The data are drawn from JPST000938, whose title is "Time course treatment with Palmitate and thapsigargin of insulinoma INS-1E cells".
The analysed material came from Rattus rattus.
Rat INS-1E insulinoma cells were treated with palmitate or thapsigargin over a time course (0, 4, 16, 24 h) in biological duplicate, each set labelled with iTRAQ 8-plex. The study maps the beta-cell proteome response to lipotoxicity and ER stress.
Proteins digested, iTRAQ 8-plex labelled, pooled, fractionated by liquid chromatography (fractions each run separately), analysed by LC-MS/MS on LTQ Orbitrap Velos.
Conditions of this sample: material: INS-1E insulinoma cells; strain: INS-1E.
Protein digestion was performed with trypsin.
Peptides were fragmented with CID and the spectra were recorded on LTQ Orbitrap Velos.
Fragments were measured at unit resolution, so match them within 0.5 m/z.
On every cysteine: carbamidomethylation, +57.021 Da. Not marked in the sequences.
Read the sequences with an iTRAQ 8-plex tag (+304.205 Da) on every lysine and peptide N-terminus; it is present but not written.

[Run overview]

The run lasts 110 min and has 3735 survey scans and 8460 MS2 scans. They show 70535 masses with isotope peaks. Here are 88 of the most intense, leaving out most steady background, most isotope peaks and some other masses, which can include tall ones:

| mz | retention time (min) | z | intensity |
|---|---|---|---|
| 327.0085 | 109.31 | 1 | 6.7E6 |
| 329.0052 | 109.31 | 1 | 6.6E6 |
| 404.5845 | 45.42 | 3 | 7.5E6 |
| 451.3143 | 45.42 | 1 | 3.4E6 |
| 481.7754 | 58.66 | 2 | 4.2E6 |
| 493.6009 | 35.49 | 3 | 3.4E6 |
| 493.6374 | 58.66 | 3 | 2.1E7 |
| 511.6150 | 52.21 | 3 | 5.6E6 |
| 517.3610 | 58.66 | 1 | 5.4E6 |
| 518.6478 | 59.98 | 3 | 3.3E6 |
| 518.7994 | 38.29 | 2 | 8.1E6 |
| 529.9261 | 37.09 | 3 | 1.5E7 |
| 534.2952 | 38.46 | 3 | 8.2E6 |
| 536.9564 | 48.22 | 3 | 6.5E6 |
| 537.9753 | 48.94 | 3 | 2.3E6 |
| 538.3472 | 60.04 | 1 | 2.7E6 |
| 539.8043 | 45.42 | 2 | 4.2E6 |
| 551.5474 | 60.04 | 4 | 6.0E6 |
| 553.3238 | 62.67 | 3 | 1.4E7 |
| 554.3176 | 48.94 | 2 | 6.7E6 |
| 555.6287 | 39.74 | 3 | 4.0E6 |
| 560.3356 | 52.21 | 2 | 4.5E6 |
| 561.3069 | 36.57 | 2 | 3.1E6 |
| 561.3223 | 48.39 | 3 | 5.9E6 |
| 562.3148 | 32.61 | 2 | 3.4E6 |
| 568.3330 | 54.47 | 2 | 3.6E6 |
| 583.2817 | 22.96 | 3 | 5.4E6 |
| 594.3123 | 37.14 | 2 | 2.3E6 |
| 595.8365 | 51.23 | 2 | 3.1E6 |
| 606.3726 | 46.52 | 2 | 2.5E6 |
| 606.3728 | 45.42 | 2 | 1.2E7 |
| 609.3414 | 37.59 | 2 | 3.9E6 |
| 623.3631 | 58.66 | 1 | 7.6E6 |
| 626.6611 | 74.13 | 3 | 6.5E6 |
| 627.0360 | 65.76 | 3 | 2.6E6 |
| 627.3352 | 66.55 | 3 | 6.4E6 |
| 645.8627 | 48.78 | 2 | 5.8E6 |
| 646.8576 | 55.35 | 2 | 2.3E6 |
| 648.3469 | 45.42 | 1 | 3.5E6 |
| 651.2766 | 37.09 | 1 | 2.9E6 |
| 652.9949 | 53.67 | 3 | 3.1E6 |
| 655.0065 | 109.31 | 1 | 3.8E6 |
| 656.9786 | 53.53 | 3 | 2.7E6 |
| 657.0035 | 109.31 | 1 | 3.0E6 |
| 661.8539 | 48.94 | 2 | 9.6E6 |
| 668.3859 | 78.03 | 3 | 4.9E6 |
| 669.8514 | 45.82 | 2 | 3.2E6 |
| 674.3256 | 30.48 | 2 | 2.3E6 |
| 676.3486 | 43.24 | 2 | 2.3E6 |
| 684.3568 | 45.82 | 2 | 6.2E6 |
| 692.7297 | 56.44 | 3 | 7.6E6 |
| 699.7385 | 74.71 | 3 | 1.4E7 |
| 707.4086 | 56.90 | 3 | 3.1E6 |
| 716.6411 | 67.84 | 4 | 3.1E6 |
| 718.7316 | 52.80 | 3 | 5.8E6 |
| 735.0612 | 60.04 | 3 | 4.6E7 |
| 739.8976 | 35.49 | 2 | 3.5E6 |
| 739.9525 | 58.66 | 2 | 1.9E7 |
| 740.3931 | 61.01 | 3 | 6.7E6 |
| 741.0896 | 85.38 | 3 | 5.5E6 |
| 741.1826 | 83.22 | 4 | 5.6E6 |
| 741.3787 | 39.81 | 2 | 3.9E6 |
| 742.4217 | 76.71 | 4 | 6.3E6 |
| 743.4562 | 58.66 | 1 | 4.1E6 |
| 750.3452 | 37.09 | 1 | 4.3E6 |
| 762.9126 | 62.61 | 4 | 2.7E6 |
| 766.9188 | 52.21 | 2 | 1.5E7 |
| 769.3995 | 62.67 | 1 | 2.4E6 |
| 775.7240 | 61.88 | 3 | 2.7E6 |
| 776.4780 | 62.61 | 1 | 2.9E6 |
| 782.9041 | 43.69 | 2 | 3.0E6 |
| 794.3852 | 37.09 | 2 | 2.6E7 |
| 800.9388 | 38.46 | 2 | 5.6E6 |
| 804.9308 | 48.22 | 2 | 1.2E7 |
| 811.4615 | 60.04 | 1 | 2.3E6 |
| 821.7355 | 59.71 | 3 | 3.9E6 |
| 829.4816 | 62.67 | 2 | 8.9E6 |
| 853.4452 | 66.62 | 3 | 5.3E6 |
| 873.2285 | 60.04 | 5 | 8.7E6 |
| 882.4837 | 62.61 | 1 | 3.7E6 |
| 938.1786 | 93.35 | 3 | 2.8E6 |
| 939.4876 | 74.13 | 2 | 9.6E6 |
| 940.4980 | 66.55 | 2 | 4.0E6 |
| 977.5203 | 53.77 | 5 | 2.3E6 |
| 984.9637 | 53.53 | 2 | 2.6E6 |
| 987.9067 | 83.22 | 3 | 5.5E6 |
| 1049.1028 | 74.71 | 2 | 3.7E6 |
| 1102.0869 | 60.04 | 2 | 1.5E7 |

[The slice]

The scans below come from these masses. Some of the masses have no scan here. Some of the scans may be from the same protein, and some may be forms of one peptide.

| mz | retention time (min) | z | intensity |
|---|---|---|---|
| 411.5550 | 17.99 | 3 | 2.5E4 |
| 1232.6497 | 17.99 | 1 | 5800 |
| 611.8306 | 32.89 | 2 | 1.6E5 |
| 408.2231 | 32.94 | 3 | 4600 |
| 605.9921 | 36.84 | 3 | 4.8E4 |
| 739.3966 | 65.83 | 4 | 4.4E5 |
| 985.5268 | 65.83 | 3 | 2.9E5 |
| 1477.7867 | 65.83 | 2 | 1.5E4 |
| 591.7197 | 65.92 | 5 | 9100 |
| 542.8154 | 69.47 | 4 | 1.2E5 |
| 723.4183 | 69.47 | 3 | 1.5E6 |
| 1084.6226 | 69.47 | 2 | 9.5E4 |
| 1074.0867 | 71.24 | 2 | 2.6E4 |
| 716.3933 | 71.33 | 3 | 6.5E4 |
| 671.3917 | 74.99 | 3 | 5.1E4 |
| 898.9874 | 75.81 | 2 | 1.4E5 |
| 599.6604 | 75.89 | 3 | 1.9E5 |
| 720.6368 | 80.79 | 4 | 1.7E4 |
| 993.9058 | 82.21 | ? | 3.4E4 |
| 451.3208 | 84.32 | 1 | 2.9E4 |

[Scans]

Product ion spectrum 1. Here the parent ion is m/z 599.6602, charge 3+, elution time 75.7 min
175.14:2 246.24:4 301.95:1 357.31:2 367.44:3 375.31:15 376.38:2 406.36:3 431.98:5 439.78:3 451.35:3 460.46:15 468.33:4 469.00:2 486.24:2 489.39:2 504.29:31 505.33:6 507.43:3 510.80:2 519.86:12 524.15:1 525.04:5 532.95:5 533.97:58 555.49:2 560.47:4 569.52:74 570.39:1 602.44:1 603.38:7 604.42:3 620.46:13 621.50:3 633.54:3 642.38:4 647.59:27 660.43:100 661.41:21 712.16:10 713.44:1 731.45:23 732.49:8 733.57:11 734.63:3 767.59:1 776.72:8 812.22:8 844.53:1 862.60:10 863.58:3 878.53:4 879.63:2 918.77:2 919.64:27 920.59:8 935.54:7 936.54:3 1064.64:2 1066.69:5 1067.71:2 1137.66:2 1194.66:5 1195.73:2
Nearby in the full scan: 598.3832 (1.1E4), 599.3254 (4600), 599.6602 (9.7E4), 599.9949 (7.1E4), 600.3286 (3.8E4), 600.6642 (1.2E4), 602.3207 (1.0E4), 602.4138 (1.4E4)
Explained peaks: [(246.24, "y2 +AR"), (375.31, "y3 +E"), (504.29, "y4 +E"), (603.38, "y5 +V"), (660.43, "y6 +G"), (731.45, "y7 +A"), (878.53, "y8 +F"), (439.78, "y8 2+"), (935.54, "y9 +G"), (468.33, "y9 2+"), (1064.64, "y10 +E"), (532.95, "y10 2+"), (406.36, "b1 +T"), (507.43, "b2 +T"), (620.46, "b3 +L"), (733.57, "b4 +L"), (862.60, "b5 +E"), (919.64, "b6 +G"), (460.46, "b6 2+"), (1066.69, "b7 +F"), (533.97, "b7 2+"), (1137.66, "b8 +A"), (569.52, "b8 2+"), (1194.66, "b9 +G"), (647.59, "b10 2+ +V"), (712.16, "b11 2+ +E"), (776.72, "b12 2+ +E"), (812.22, "b13 2+ +A"), (486.24, "y4-H2O"), (642.38, "y6-H2O"), (525.04, "b7-H2O 2+"), (560.47, "b8-H2O 2+"), (376.38, "y3 13C"), (505.33, "y4 13C"), (604.42, "y5 13C"), (621.50, "b3 13C"), (661.41, "y6 13C"), (732.49, "y7 13C"), (734.63, "b4 13C"), (863.58, "b5 13C"), (879.63, "y8 13C"), (920.59, "b6 13C"), (936.54, "y9 13C"), (1067.71, "b7 13C"), (1195.73, "b9 13C")]
Interpretation: TTLLEGFAGVEEAR (99%)

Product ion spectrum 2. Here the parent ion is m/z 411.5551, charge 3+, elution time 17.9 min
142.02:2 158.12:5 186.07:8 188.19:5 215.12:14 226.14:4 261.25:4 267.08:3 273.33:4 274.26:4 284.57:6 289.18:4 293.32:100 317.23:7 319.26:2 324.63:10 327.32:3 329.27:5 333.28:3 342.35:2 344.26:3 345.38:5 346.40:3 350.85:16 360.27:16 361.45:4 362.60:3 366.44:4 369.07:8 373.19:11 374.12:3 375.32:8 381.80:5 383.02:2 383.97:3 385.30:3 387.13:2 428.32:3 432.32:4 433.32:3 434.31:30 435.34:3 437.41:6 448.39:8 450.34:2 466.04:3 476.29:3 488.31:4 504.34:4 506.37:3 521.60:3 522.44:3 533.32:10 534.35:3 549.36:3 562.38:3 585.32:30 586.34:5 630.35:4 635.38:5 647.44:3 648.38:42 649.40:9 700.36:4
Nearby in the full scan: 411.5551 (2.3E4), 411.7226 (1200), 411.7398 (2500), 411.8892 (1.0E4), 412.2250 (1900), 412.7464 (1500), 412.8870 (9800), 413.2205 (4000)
Explained peaks: [(360.27, "y3 +GQR"), (488.31, "y4 +Q"), (585.32, "y5 +P"), (293.32, "y5 2+"), (700.36, "y6 +D"), (350.85, "y6 2+"), (434.31, "b1 +E"), (533.32, "b2 +V"), (648.38, "b3 +D"), (324.63, "b3 2+"), (373.19, "b4 2+ +P"), (630.35, "b3-H2O"), (361.45, "y3 13C"), (435.34, "b1 13C"), (534.35, "b2 13C"), (586.34, "y5 13C"), (649.40, "b3 13C")]
Interpretation: EVDPQGQR (99%)

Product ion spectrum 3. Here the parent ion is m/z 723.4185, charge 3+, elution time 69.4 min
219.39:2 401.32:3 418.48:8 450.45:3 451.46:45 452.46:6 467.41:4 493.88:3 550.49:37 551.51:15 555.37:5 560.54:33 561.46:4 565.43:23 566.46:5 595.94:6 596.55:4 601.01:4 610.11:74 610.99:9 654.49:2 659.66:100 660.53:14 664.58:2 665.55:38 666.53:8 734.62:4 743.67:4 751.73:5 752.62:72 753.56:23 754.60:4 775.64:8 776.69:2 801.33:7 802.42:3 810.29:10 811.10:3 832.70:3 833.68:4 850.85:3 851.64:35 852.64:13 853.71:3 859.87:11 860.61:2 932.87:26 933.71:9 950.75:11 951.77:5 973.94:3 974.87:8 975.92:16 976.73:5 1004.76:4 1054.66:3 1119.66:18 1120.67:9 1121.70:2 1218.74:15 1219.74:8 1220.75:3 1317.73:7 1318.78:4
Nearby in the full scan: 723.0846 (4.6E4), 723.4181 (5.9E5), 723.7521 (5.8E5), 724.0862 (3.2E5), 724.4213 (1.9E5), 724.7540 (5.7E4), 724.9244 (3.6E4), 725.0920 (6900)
Explained peaks: [(451.46, "y1 +K"), (550.49, "y2 +V"), (665.55, "y3 +D"), (851.64, "y5 +VS"), (950.75, "y6 +V"), (418.48, "b1 +L"), (565.43, "b2 +M(ox)"), (775.64, "b4 +PL"), (832.70, "b5 +G"), (1004.76, "b7 +TA"), (1119.66, "b8 +D"), (560.54, "b8 2+"), (1218.74, "b9 +V"), (610.11, "b9 2+"), (1317.73, "b10 +V"), (659.66, "b10 2+"), (810.29, "b13 2+ +VSD"), (859.87, "b14 2+ +V"), (734.62, "y4-H2O"), (833.68, "y5-H2O"), (493.88, "b7-H2O 2+"), (601.01, "b9-H2O 2+"), (743.67, "b12-H2O 2+"), (752.62, "y4 or b12 2+"), (452.46, "y1 13C"), (551.51, "y2 13C"), (566.46, "b2 13C"), (666.53, "y3 13C"), (776.69, "b4 13C"), (852.64, "y5 13C"), (951.77, "y6 13C"), (1120.67, "b8 13C"), (1219.74, "b9 13C"), (1318.78, "b10 13C")]
Interpretation: LM(ox)PLGTADVVVSDVK (99%)

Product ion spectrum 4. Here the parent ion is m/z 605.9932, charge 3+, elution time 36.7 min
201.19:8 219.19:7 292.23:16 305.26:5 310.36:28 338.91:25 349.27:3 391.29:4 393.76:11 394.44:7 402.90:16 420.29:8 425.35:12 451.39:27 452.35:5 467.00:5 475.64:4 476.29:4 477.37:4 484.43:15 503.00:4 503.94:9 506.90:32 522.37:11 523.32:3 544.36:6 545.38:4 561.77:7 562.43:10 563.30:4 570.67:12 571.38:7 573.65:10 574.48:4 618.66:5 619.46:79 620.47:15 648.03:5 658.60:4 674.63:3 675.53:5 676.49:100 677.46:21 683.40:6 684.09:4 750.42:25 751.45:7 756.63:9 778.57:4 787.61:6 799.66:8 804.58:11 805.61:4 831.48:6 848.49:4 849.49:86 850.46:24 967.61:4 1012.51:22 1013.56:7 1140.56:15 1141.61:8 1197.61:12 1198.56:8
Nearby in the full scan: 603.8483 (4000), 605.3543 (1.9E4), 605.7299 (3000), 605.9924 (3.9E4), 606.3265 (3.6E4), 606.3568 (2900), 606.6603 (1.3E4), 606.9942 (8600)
Explained peaks: [(451.39, "y1 +K"), (522.37, "y2 +A"), (619.46, "y3 +P"), (310.36, "y3 2+"), (676.49, "y4 +G"), (338.91, "y4 2+"), (804.58, "y5 +Q"), (402.90, "y5 2+"), (967.61, "y6 +Y"), (484.43, "y6 2+"), (420.29, "b1 +N(deam)"), (750.42, "b5"), (849.49, "b6 +V"), (425.35, "b6 2+"), (1012.51, "b7 +Y"), (506.90, "b7 2+"), (1140.56, "b8 +Q"), (570.67, "b8 2+"), (1197.61, "b9 +G"), (648.03, "b10 2+ +P"), (683.40, "b11 2+ +A"), (831.48, "b6-H2O"), (561.77, "b8-H2O 2+"), (452.35, "y1 13C"), (523.32, "y2 13C"), (620.47, "y3 13C"), (677.46, "y4 13C"), (751.45, "b5 13C"), (805.61, "y5 13C"), (850.46, "b6 13C"), (1013.56, "b7 13C"), (1141.61, "b8 13C"), (1198.56, "b9 13C")]
Interpretation: N(deam)GSGEVYQGPAK (75%)

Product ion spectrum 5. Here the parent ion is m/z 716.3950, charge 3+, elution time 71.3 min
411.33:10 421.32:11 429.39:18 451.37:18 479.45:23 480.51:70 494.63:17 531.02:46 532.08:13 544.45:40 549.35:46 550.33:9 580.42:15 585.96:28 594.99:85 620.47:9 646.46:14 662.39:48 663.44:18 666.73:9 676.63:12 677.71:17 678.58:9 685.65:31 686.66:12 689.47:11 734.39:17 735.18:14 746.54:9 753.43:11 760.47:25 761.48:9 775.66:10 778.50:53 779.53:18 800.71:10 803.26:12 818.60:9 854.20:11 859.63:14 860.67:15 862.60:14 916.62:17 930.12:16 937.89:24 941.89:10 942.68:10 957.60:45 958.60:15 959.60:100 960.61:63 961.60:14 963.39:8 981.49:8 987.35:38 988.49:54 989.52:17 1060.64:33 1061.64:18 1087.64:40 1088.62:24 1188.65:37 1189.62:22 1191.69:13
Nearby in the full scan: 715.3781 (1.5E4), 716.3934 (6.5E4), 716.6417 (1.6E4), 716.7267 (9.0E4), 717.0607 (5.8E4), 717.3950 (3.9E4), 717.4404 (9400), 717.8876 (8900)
Explained peaks: [(421.32, "y3 +M(ox)VR"), (662.39, "y5 +LQ"), (862.60, "y7 +SL"), (959.60, "y8 +P"), (480.51, "y8 2+"), (1060.64, "y9 +T"), (531.02, "y9 2+"), (580.42, "y10 2+ +V"), (685.65, "y12 2+ +PL"), (620.47, "b3 +EDA"), (778.50, "b5 +GT"), (988.49, "b7 +PL"), (1087.64, "b8 +V"), (544.45, "b8 2+"), (1188.65, "b9 +T"), (594.99, "b9 2+"), (987.35, "b16 2+"), (760.47, "b5-H2O"), (549.35, "y4 or b2"), (663.44, "y5 13C"), (761.48, "b5-H2O 13C"), (779.53, "b5 13C"), (960.61, "y8 13C"), (989.52, "b7 13C"), (1061.64, "y9 13C"), (1088.62, "b8 13C"), (1189.62, "b9 13C")]
Interpretation: EDAGTPLVTPSLLQM(ox)VR (99%)

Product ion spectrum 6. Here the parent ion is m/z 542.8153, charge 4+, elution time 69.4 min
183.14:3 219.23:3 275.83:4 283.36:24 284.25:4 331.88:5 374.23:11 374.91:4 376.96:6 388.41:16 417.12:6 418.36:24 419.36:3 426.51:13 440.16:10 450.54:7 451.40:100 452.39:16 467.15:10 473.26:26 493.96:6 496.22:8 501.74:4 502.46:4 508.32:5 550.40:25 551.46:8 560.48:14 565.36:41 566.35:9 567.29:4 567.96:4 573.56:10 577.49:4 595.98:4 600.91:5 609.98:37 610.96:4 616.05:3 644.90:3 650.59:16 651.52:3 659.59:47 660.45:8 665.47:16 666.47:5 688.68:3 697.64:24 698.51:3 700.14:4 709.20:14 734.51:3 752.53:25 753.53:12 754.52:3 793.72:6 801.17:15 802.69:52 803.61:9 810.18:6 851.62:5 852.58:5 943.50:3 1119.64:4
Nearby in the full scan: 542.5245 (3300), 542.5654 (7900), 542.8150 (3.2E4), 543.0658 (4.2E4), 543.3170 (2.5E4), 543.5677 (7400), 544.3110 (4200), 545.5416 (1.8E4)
Same neutral mass as scan 3, at another charge and at about the same time. Shared peaks include scan 3's b8 2+, b9 2+, b10 2+, b13 2+, y1, y2, y3 and y5.
Explained peaks: [(451.40, "y1 +K"), (550.40, "y2 +V"), (275.83, "y2 2+"), (665.47, "y3 +D"), (752.53, "y4 +S"), (376.96, "y4 2+"), (851.62, "y5 +V"), (426.51, "y5 2+"), (697.64, "y11 2+"), (802.69, "y13 2+ +PL"), (418.36, "b1 +L"), (565.36, "b2 +M(ox)"), (283.36, "b2 2+"), (388.41, "b4 2+ +PL"), (1119.64, "b8"), (560.48, "b8 2+"), (609.98, "b9 2+ +V"), (659.59, "b10 2+ +V"), (709.20, "b11 2+ +V"), (810.18, "b13 2+ +SD"), (734.51, "y4-H2O"), (493.96, "b7-H2O 2+"), (600.91, "b9-H2O 2+"), (650.59, "b10-H2O 2+"), (801.17, "b13-H2O 2+"), (419.36, "b1 13C"), (452.39, "y1 13C"), (566.35, "b2 13C"), (666.47, "y3 13C"), (753.53, "y4 13C")]
Interpretation: LM(ox)PLGTADVVVSDVK (99%)

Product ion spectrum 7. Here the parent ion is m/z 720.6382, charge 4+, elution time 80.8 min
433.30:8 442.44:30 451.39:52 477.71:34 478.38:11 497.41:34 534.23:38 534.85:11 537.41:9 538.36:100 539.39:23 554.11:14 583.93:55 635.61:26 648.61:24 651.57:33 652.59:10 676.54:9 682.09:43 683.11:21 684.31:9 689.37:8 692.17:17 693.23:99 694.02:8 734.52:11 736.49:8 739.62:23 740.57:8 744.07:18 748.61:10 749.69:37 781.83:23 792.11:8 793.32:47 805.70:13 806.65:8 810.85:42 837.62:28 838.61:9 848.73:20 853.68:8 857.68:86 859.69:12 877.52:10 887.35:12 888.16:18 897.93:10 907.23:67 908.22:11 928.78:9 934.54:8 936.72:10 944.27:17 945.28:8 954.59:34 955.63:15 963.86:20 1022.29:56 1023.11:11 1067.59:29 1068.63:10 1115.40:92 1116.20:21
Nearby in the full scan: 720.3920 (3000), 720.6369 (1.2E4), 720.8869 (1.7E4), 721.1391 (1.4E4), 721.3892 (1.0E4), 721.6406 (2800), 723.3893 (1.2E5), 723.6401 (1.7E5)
Explained peaks: [(451.39, "y1 +K"), (538.36, "y2 +S"), (651.57, "y3 +I"), (837.62, "y5 +GE"), (497.41, "y6 2+ +R"), (554.11, "y7 2+ +L"), (635.61, "y8 2+ +Y"), (749.69, "y10 2+ +LD"), (793.32, "y11 2+ +S"), (857.68, "y12 2+ +E"), (907.23, "y13 2+ +V"), (963.86, "y14 2+ +L"), (736.49, "b4"), (954.59, "b6 +M(ox)A"), (1067.59, "b7 +L"), (692.17, "b10 2+ +VES"), (748.61, "b11 2+ +L"), (944.27, "b14 2+ +DYL"), (1022.29, "b15 2+ +R"), (1115.40, "b17 2+ +GE"), (739.62, "b11-H2O 2+"), (539.39, "y2 13C"), (652.59, "y3 13C"), (838.61, "y5 13C"), (955.63, "b6 13C"), (1068.63, "b7 13C")]
Interpretation: TDSQM(ox)ALVESLDYLRGEISK (99%)

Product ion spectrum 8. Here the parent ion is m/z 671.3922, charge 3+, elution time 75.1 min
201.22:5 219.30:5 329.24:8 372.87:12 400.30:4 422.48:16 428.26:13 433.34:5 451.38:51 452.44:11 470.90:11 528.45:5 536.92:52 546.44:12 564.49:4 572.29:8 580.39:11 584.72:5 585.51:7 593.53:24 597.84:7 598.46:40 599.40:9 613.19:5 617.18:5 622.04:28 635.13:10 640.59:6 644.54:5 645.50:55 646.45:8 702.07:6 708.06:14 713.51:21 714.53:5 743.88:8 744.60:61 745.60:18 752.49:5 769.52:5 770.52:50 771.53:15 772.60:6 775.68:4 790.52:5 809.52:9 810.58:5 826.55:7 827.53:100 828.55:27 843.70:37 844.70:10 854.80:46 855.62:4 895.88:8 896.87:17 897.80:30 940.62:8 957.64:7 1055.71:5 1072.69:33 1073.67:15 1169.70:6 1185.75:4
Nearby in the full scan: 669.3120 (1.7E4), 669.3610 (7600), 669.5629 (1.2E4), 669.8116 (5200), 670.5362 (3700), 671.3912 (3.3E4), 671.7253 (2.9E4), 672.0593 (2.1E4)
Explained peaks: [(451.38, "y1 +K"), (598.46, "y2 +F"), (713.51, "y3 +D"), (770.52, "y4 +G"), (827.53, "y5 +G"), (940.62, "y6 +L"), (1169.70, "y8 +ND"), (585.51, "y8 2+"), (635.13, "y9 2+ +V"), (790.52, "y12 2+ +LVV"), (546.44, "b3 +GAL"), (645.50, "b4 +V"), (744.60, "b5 +V"), (372.87, "b5 2+"), (843.70, "b6 +V"), (422.48, "b6 2+"), (957.64, "b7 +N"), (1072.69, "b8 +D"), (536.92, "b8 2+"), (1185.75, "b9 +L"), (593.53, "b9 2+"), (622.04, "b10 2+ +G"), (708.06, "b12 2+ +GD"), (580.39, "y2-H2O"), (752.49, "y4-H2O"), (809.52, "y5-H2O"), (452.44, "y1 13C"), (599.40, "y2 13C"), (646.45, "b4 13C"), (714.53, "y3 13C"), (745.60, "b5 13C"), (771.53, "y4 13C"), (828.55, "y5 13C"), (844.70, "b6 13C"), (1073.67, "b8 13C")]
Interpretation: GALVVVNDLGGDFK (99%)

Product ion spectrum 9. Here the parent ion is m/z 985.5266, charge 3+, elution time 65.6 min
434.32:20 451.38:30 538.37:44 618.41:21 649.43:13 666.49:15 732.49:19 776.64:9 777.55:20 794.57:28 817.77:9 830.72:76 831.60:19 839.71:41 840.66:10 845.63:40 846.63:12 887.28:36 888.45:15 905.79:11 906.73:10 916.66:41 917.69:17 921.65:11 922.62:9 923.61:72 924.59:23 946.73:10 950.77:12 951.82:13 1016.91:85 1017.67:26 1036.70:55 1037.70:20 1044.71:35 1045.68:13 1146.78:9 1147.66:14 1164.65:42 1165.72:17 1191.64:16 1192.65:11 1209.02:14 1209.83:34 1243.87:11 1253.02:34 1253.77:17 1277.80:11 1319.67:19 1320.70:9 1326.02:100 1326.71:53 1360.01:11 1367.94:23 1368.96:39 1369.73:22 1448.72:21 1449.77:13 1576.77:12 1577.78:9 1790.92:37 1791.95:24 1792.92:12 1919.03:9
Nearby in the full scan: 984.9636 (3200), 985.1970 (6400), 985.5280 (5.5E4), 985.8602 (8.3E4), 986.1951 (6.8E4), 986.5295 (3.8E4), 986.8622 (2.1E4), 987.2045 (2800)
Explained peaks: [(451.38, "y1 +K"), (538.37, "y2 +S"), (666.49, "y3 +Q"), (794.57, "y4 +Q"), (923.61, "y5 +E"), (1036.70, "y6 +L"), (1164.65, "y7 +Q"), (1277.80, "y8 +L"), (434.32, "b1 +E"), (618.41, "b3 +AL"), (732.49, "b4 +N"), (845.63, "b5 +L"), (916.66, "b6 +A"), (1044.71, "b7 +Q"), (1191.64, "b8 +M(ox)"), (1319.67, "b9 +Q"), (1448.72, "b10 +E"), (1576.77, "b11 +Q"), (839.71, "b12 2+ +T"), (1790.92, "b13 +L"), (1919.03, "b14 +Q"), (1016.91, "b15 2+ +L"), (1253.02, "b19 2+"), (649.43, "y3-NH3"), (776.64, "y4-H2O"), (777.55, "y4-NH3"), (1146.78, "y7-H2O"), (1147.66, "y7-NH3"), (830.72, "b12-H2O 2+"), (887.28, "b13-H2O 2+"), (1243.87, "b19-H2O 2+"), (846.63, "b5 13C"), (917.69, "b6 13C"), (924.59, "y5 13C"), (1037.70, "y6 13C"), (1045.68, "b7 13C"), (1165.72, "y7 13C"), (1192.65, "b8 13C"), (1320.70, "b9 13C"), (1449.77, "b10 13C"), (1577.78, "b11 13C"), (1791.95, "b13 13C")]
Interpretation: EALNLAQM(ox)QEQTLQLEQQSK (99%)

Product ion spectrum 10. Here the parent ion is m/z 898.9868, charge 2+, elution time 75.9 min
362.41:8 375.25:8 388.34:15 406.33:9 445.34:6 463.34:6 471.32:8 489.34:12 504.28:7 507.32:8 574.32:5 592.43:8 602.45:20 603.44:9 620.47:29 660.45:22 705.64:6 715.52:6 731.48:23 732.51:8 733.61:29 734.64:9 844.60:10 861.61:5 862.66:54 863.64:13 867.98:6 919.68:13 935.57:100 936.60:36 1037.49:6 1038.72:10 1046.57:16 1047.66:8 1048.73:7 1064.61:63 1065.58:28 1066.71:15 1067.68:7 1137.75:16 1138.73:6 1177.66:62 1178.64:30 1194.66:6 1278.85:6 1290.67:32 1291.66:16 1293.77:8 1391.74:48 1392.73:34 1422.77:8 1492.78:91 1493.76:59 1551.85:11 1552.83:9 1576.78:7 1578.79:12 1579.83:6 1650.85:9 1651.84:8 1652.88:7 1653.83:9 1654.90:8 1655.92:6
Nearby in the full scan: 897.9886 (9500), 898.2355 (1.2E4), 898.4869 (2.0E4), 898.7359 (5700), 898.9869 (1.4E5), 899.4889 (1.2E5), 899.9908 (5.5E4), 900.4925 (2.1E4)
Same neutral mass as scan 1, in a different charge state and at about the same time. Shared peaks include that scan's b9, y3, y4, y5, y6, y7, y9 and y10.
Explained peaks: [(375.25, "y3 +EAR"), (504.28, "y4 +E"), (603.44, "y5 +V"), (660.45, "y6 +G"), (731.48, "y7 +A"), (935.57, "y9 +GF"), (1064.61, "y10 +E"), (1177.66, "y11 +L"), (1290.67, "y12 +L"), (1391.74, "y13 +T"), (406.33, "b1 +T"), (507.32, "b2 +T"), (620.47, "b3 +L"), (733.61, "b4 +L"), (862.66, "b5 +E"), (919.68, "b6 +G"), (1066.71, "b7 +F"), (1137.75, "b8 +A"), (1194.66, "b9 +G"), (1293.77, "b10 +V"), (1422.77, "b11 +E"), (1551.85, "b12 +E"), (861.61, "y8-NH3"), (1046.57, "y10-H2O"), (489.34, "b2-H2O"), (602.45, "b3-H2O"), (715.52, "b4-H2O"), (844.60, "b5-H2O"), (592.43, "a3"), (705.64, "a4"), (1038.72, "a7"), (732.51, "y7 13C"), (734.64, "b4 13C"), (863.64, "b5 13C"), (936.60, "y9 13C"), (1047.66, "y10-H2O 13C"), (1065.58, "y10 13C"), (1067.68, "b7 13C"), (1138.73, "b8 13C"), (1178.64, "y11 13C"), (1291.66, "y12 13C"), (1392.73, "y13 13C"), (1552.83, "b12 13C")]
Interpretation: TTLLEGFAGVEEAR (99%)

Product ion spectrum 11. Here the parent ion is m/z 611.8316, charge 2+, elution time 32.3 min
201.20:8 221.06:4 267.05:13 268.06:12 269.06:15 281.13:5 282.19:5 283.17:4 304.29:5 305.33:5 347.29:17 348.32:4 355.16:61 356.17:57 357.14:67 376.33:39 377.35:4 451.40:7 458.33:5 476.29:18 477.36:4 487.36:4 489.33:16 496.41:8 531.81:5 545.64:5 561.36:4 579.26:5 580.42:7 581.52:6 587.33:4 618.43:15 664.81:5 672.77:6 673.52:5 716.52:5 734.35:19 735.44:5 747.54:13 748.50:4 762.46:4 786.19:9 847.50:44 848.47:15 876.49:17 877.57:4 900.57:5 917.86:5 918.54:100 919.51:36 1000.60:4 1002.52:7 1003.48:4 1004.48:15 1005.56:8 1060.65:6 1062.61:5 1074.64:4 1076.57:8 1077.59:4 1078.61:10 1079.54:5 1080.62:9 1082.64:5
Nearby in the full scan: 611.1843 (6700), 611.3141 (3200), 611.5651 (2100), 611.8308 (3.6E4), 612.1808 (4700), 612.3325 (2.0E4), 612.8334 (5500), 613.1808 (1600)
Explained peaks: [(347.29, "y3 +TAR"), (476.29, "y4 +E"), (734.35, "y6 +EE"), (847.50, "y7 +L"), (376.33, "b1 +A"), (489.33, "b2 +L"), (618.43, "b3 +E"), (747.54, "b4 +E"), (876.49, "b5 +E"), (458.33, "y4-H2O"), (587.33, "y5-H2O"), (377.35, "b1 13C"), (477.36, "y4 13C"), (735.44, "y6 13C"), (748.50, "b4 13C"), (848.47, "y7 13C"), (877.57, "b5 13C")]
Interpretation: ALEEETAR (95%)

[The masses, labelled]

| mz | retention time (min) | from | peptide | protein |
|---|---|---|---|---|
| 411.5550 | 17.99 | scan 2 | EVDPQGQR | Dnm1 |
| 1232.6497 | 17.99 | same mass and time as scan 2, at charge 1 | EVDPQGQR | Dnm1 |
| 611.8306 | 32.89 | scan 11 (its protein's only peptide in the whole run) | ALEEETAR | Pitpnm1 (rests on one peptide) |
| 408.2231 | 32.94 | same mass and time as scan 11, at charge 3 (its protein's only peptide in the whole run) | ALEEETAR | Pitpnm1 (rests on one peptide) |
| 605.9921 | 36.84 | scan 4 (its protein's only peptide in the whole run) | N(deam)GSGEVYQGPAK (uncertain) | Hsd17b4, if the peptide is right (rests on one peptide) |
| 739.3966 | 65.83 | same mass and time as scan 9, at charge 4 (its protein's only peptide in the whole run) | EALNLAQM(ox)QEQTLQLEQQSK | Atad3a (rests on one peptide) |
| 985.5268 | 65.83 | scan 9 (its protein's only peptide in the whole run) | EALNLAQM(ox)QEQTLQLEQQSK | Atad3a (rests on one peptide) |
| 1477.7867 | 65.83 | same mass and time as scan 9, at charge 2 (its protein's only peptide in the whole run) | EALNLAQM(ox)QEQTLQLEQQSK | Atad3a (rests on one peptide) |
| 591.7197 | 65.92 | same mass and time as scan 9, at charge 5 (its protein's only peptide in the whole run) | EALNLAQM(ox)QEQTLQLEQQSK | Atad3a (rests on one peptide) |
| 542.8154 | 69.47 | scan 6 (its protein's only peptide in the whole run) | LM(ox)PLGTADVVVSDVK | Mvb12a (rests on one peptide) |
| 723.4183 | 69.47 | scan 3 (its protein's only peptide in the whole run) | LM(ox)PLGTADVVVSDVK | Mvb12a (rests on one peptide) |
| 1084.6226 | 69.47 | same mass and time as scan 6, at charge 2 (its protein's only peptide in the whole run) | LM(ox)PLGTADVVVSDVK | Mvb12a (rests on one peptide) |
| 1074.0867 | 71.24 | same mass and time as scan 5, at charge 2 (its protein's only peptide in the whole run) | EDAGTPLVTPSLLQM(ox)VR | Nhsl3 (rests on one peptide) |
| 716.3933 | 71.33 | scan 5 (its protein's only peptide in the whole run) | EDAGTPLVTPSLLQM(ox)VR | Nhsl3 (rests on one peptide) |
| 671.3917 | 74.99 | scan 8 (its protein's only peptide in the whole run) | GALVVVNDLGGDFK | Hsd17b4 (rests on one peptide) |
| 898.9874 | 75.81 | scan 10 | TTLLEGFAGVEEAR | Nup214 |
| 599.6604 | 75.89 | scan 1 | TTLLEGFAGVEEAR | Nup214 |
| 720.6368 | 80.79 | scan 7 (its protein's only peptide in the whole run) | TDSQM(ox)ALVESLDYLRGEISK | Mdn1 (rests on one peptide) |
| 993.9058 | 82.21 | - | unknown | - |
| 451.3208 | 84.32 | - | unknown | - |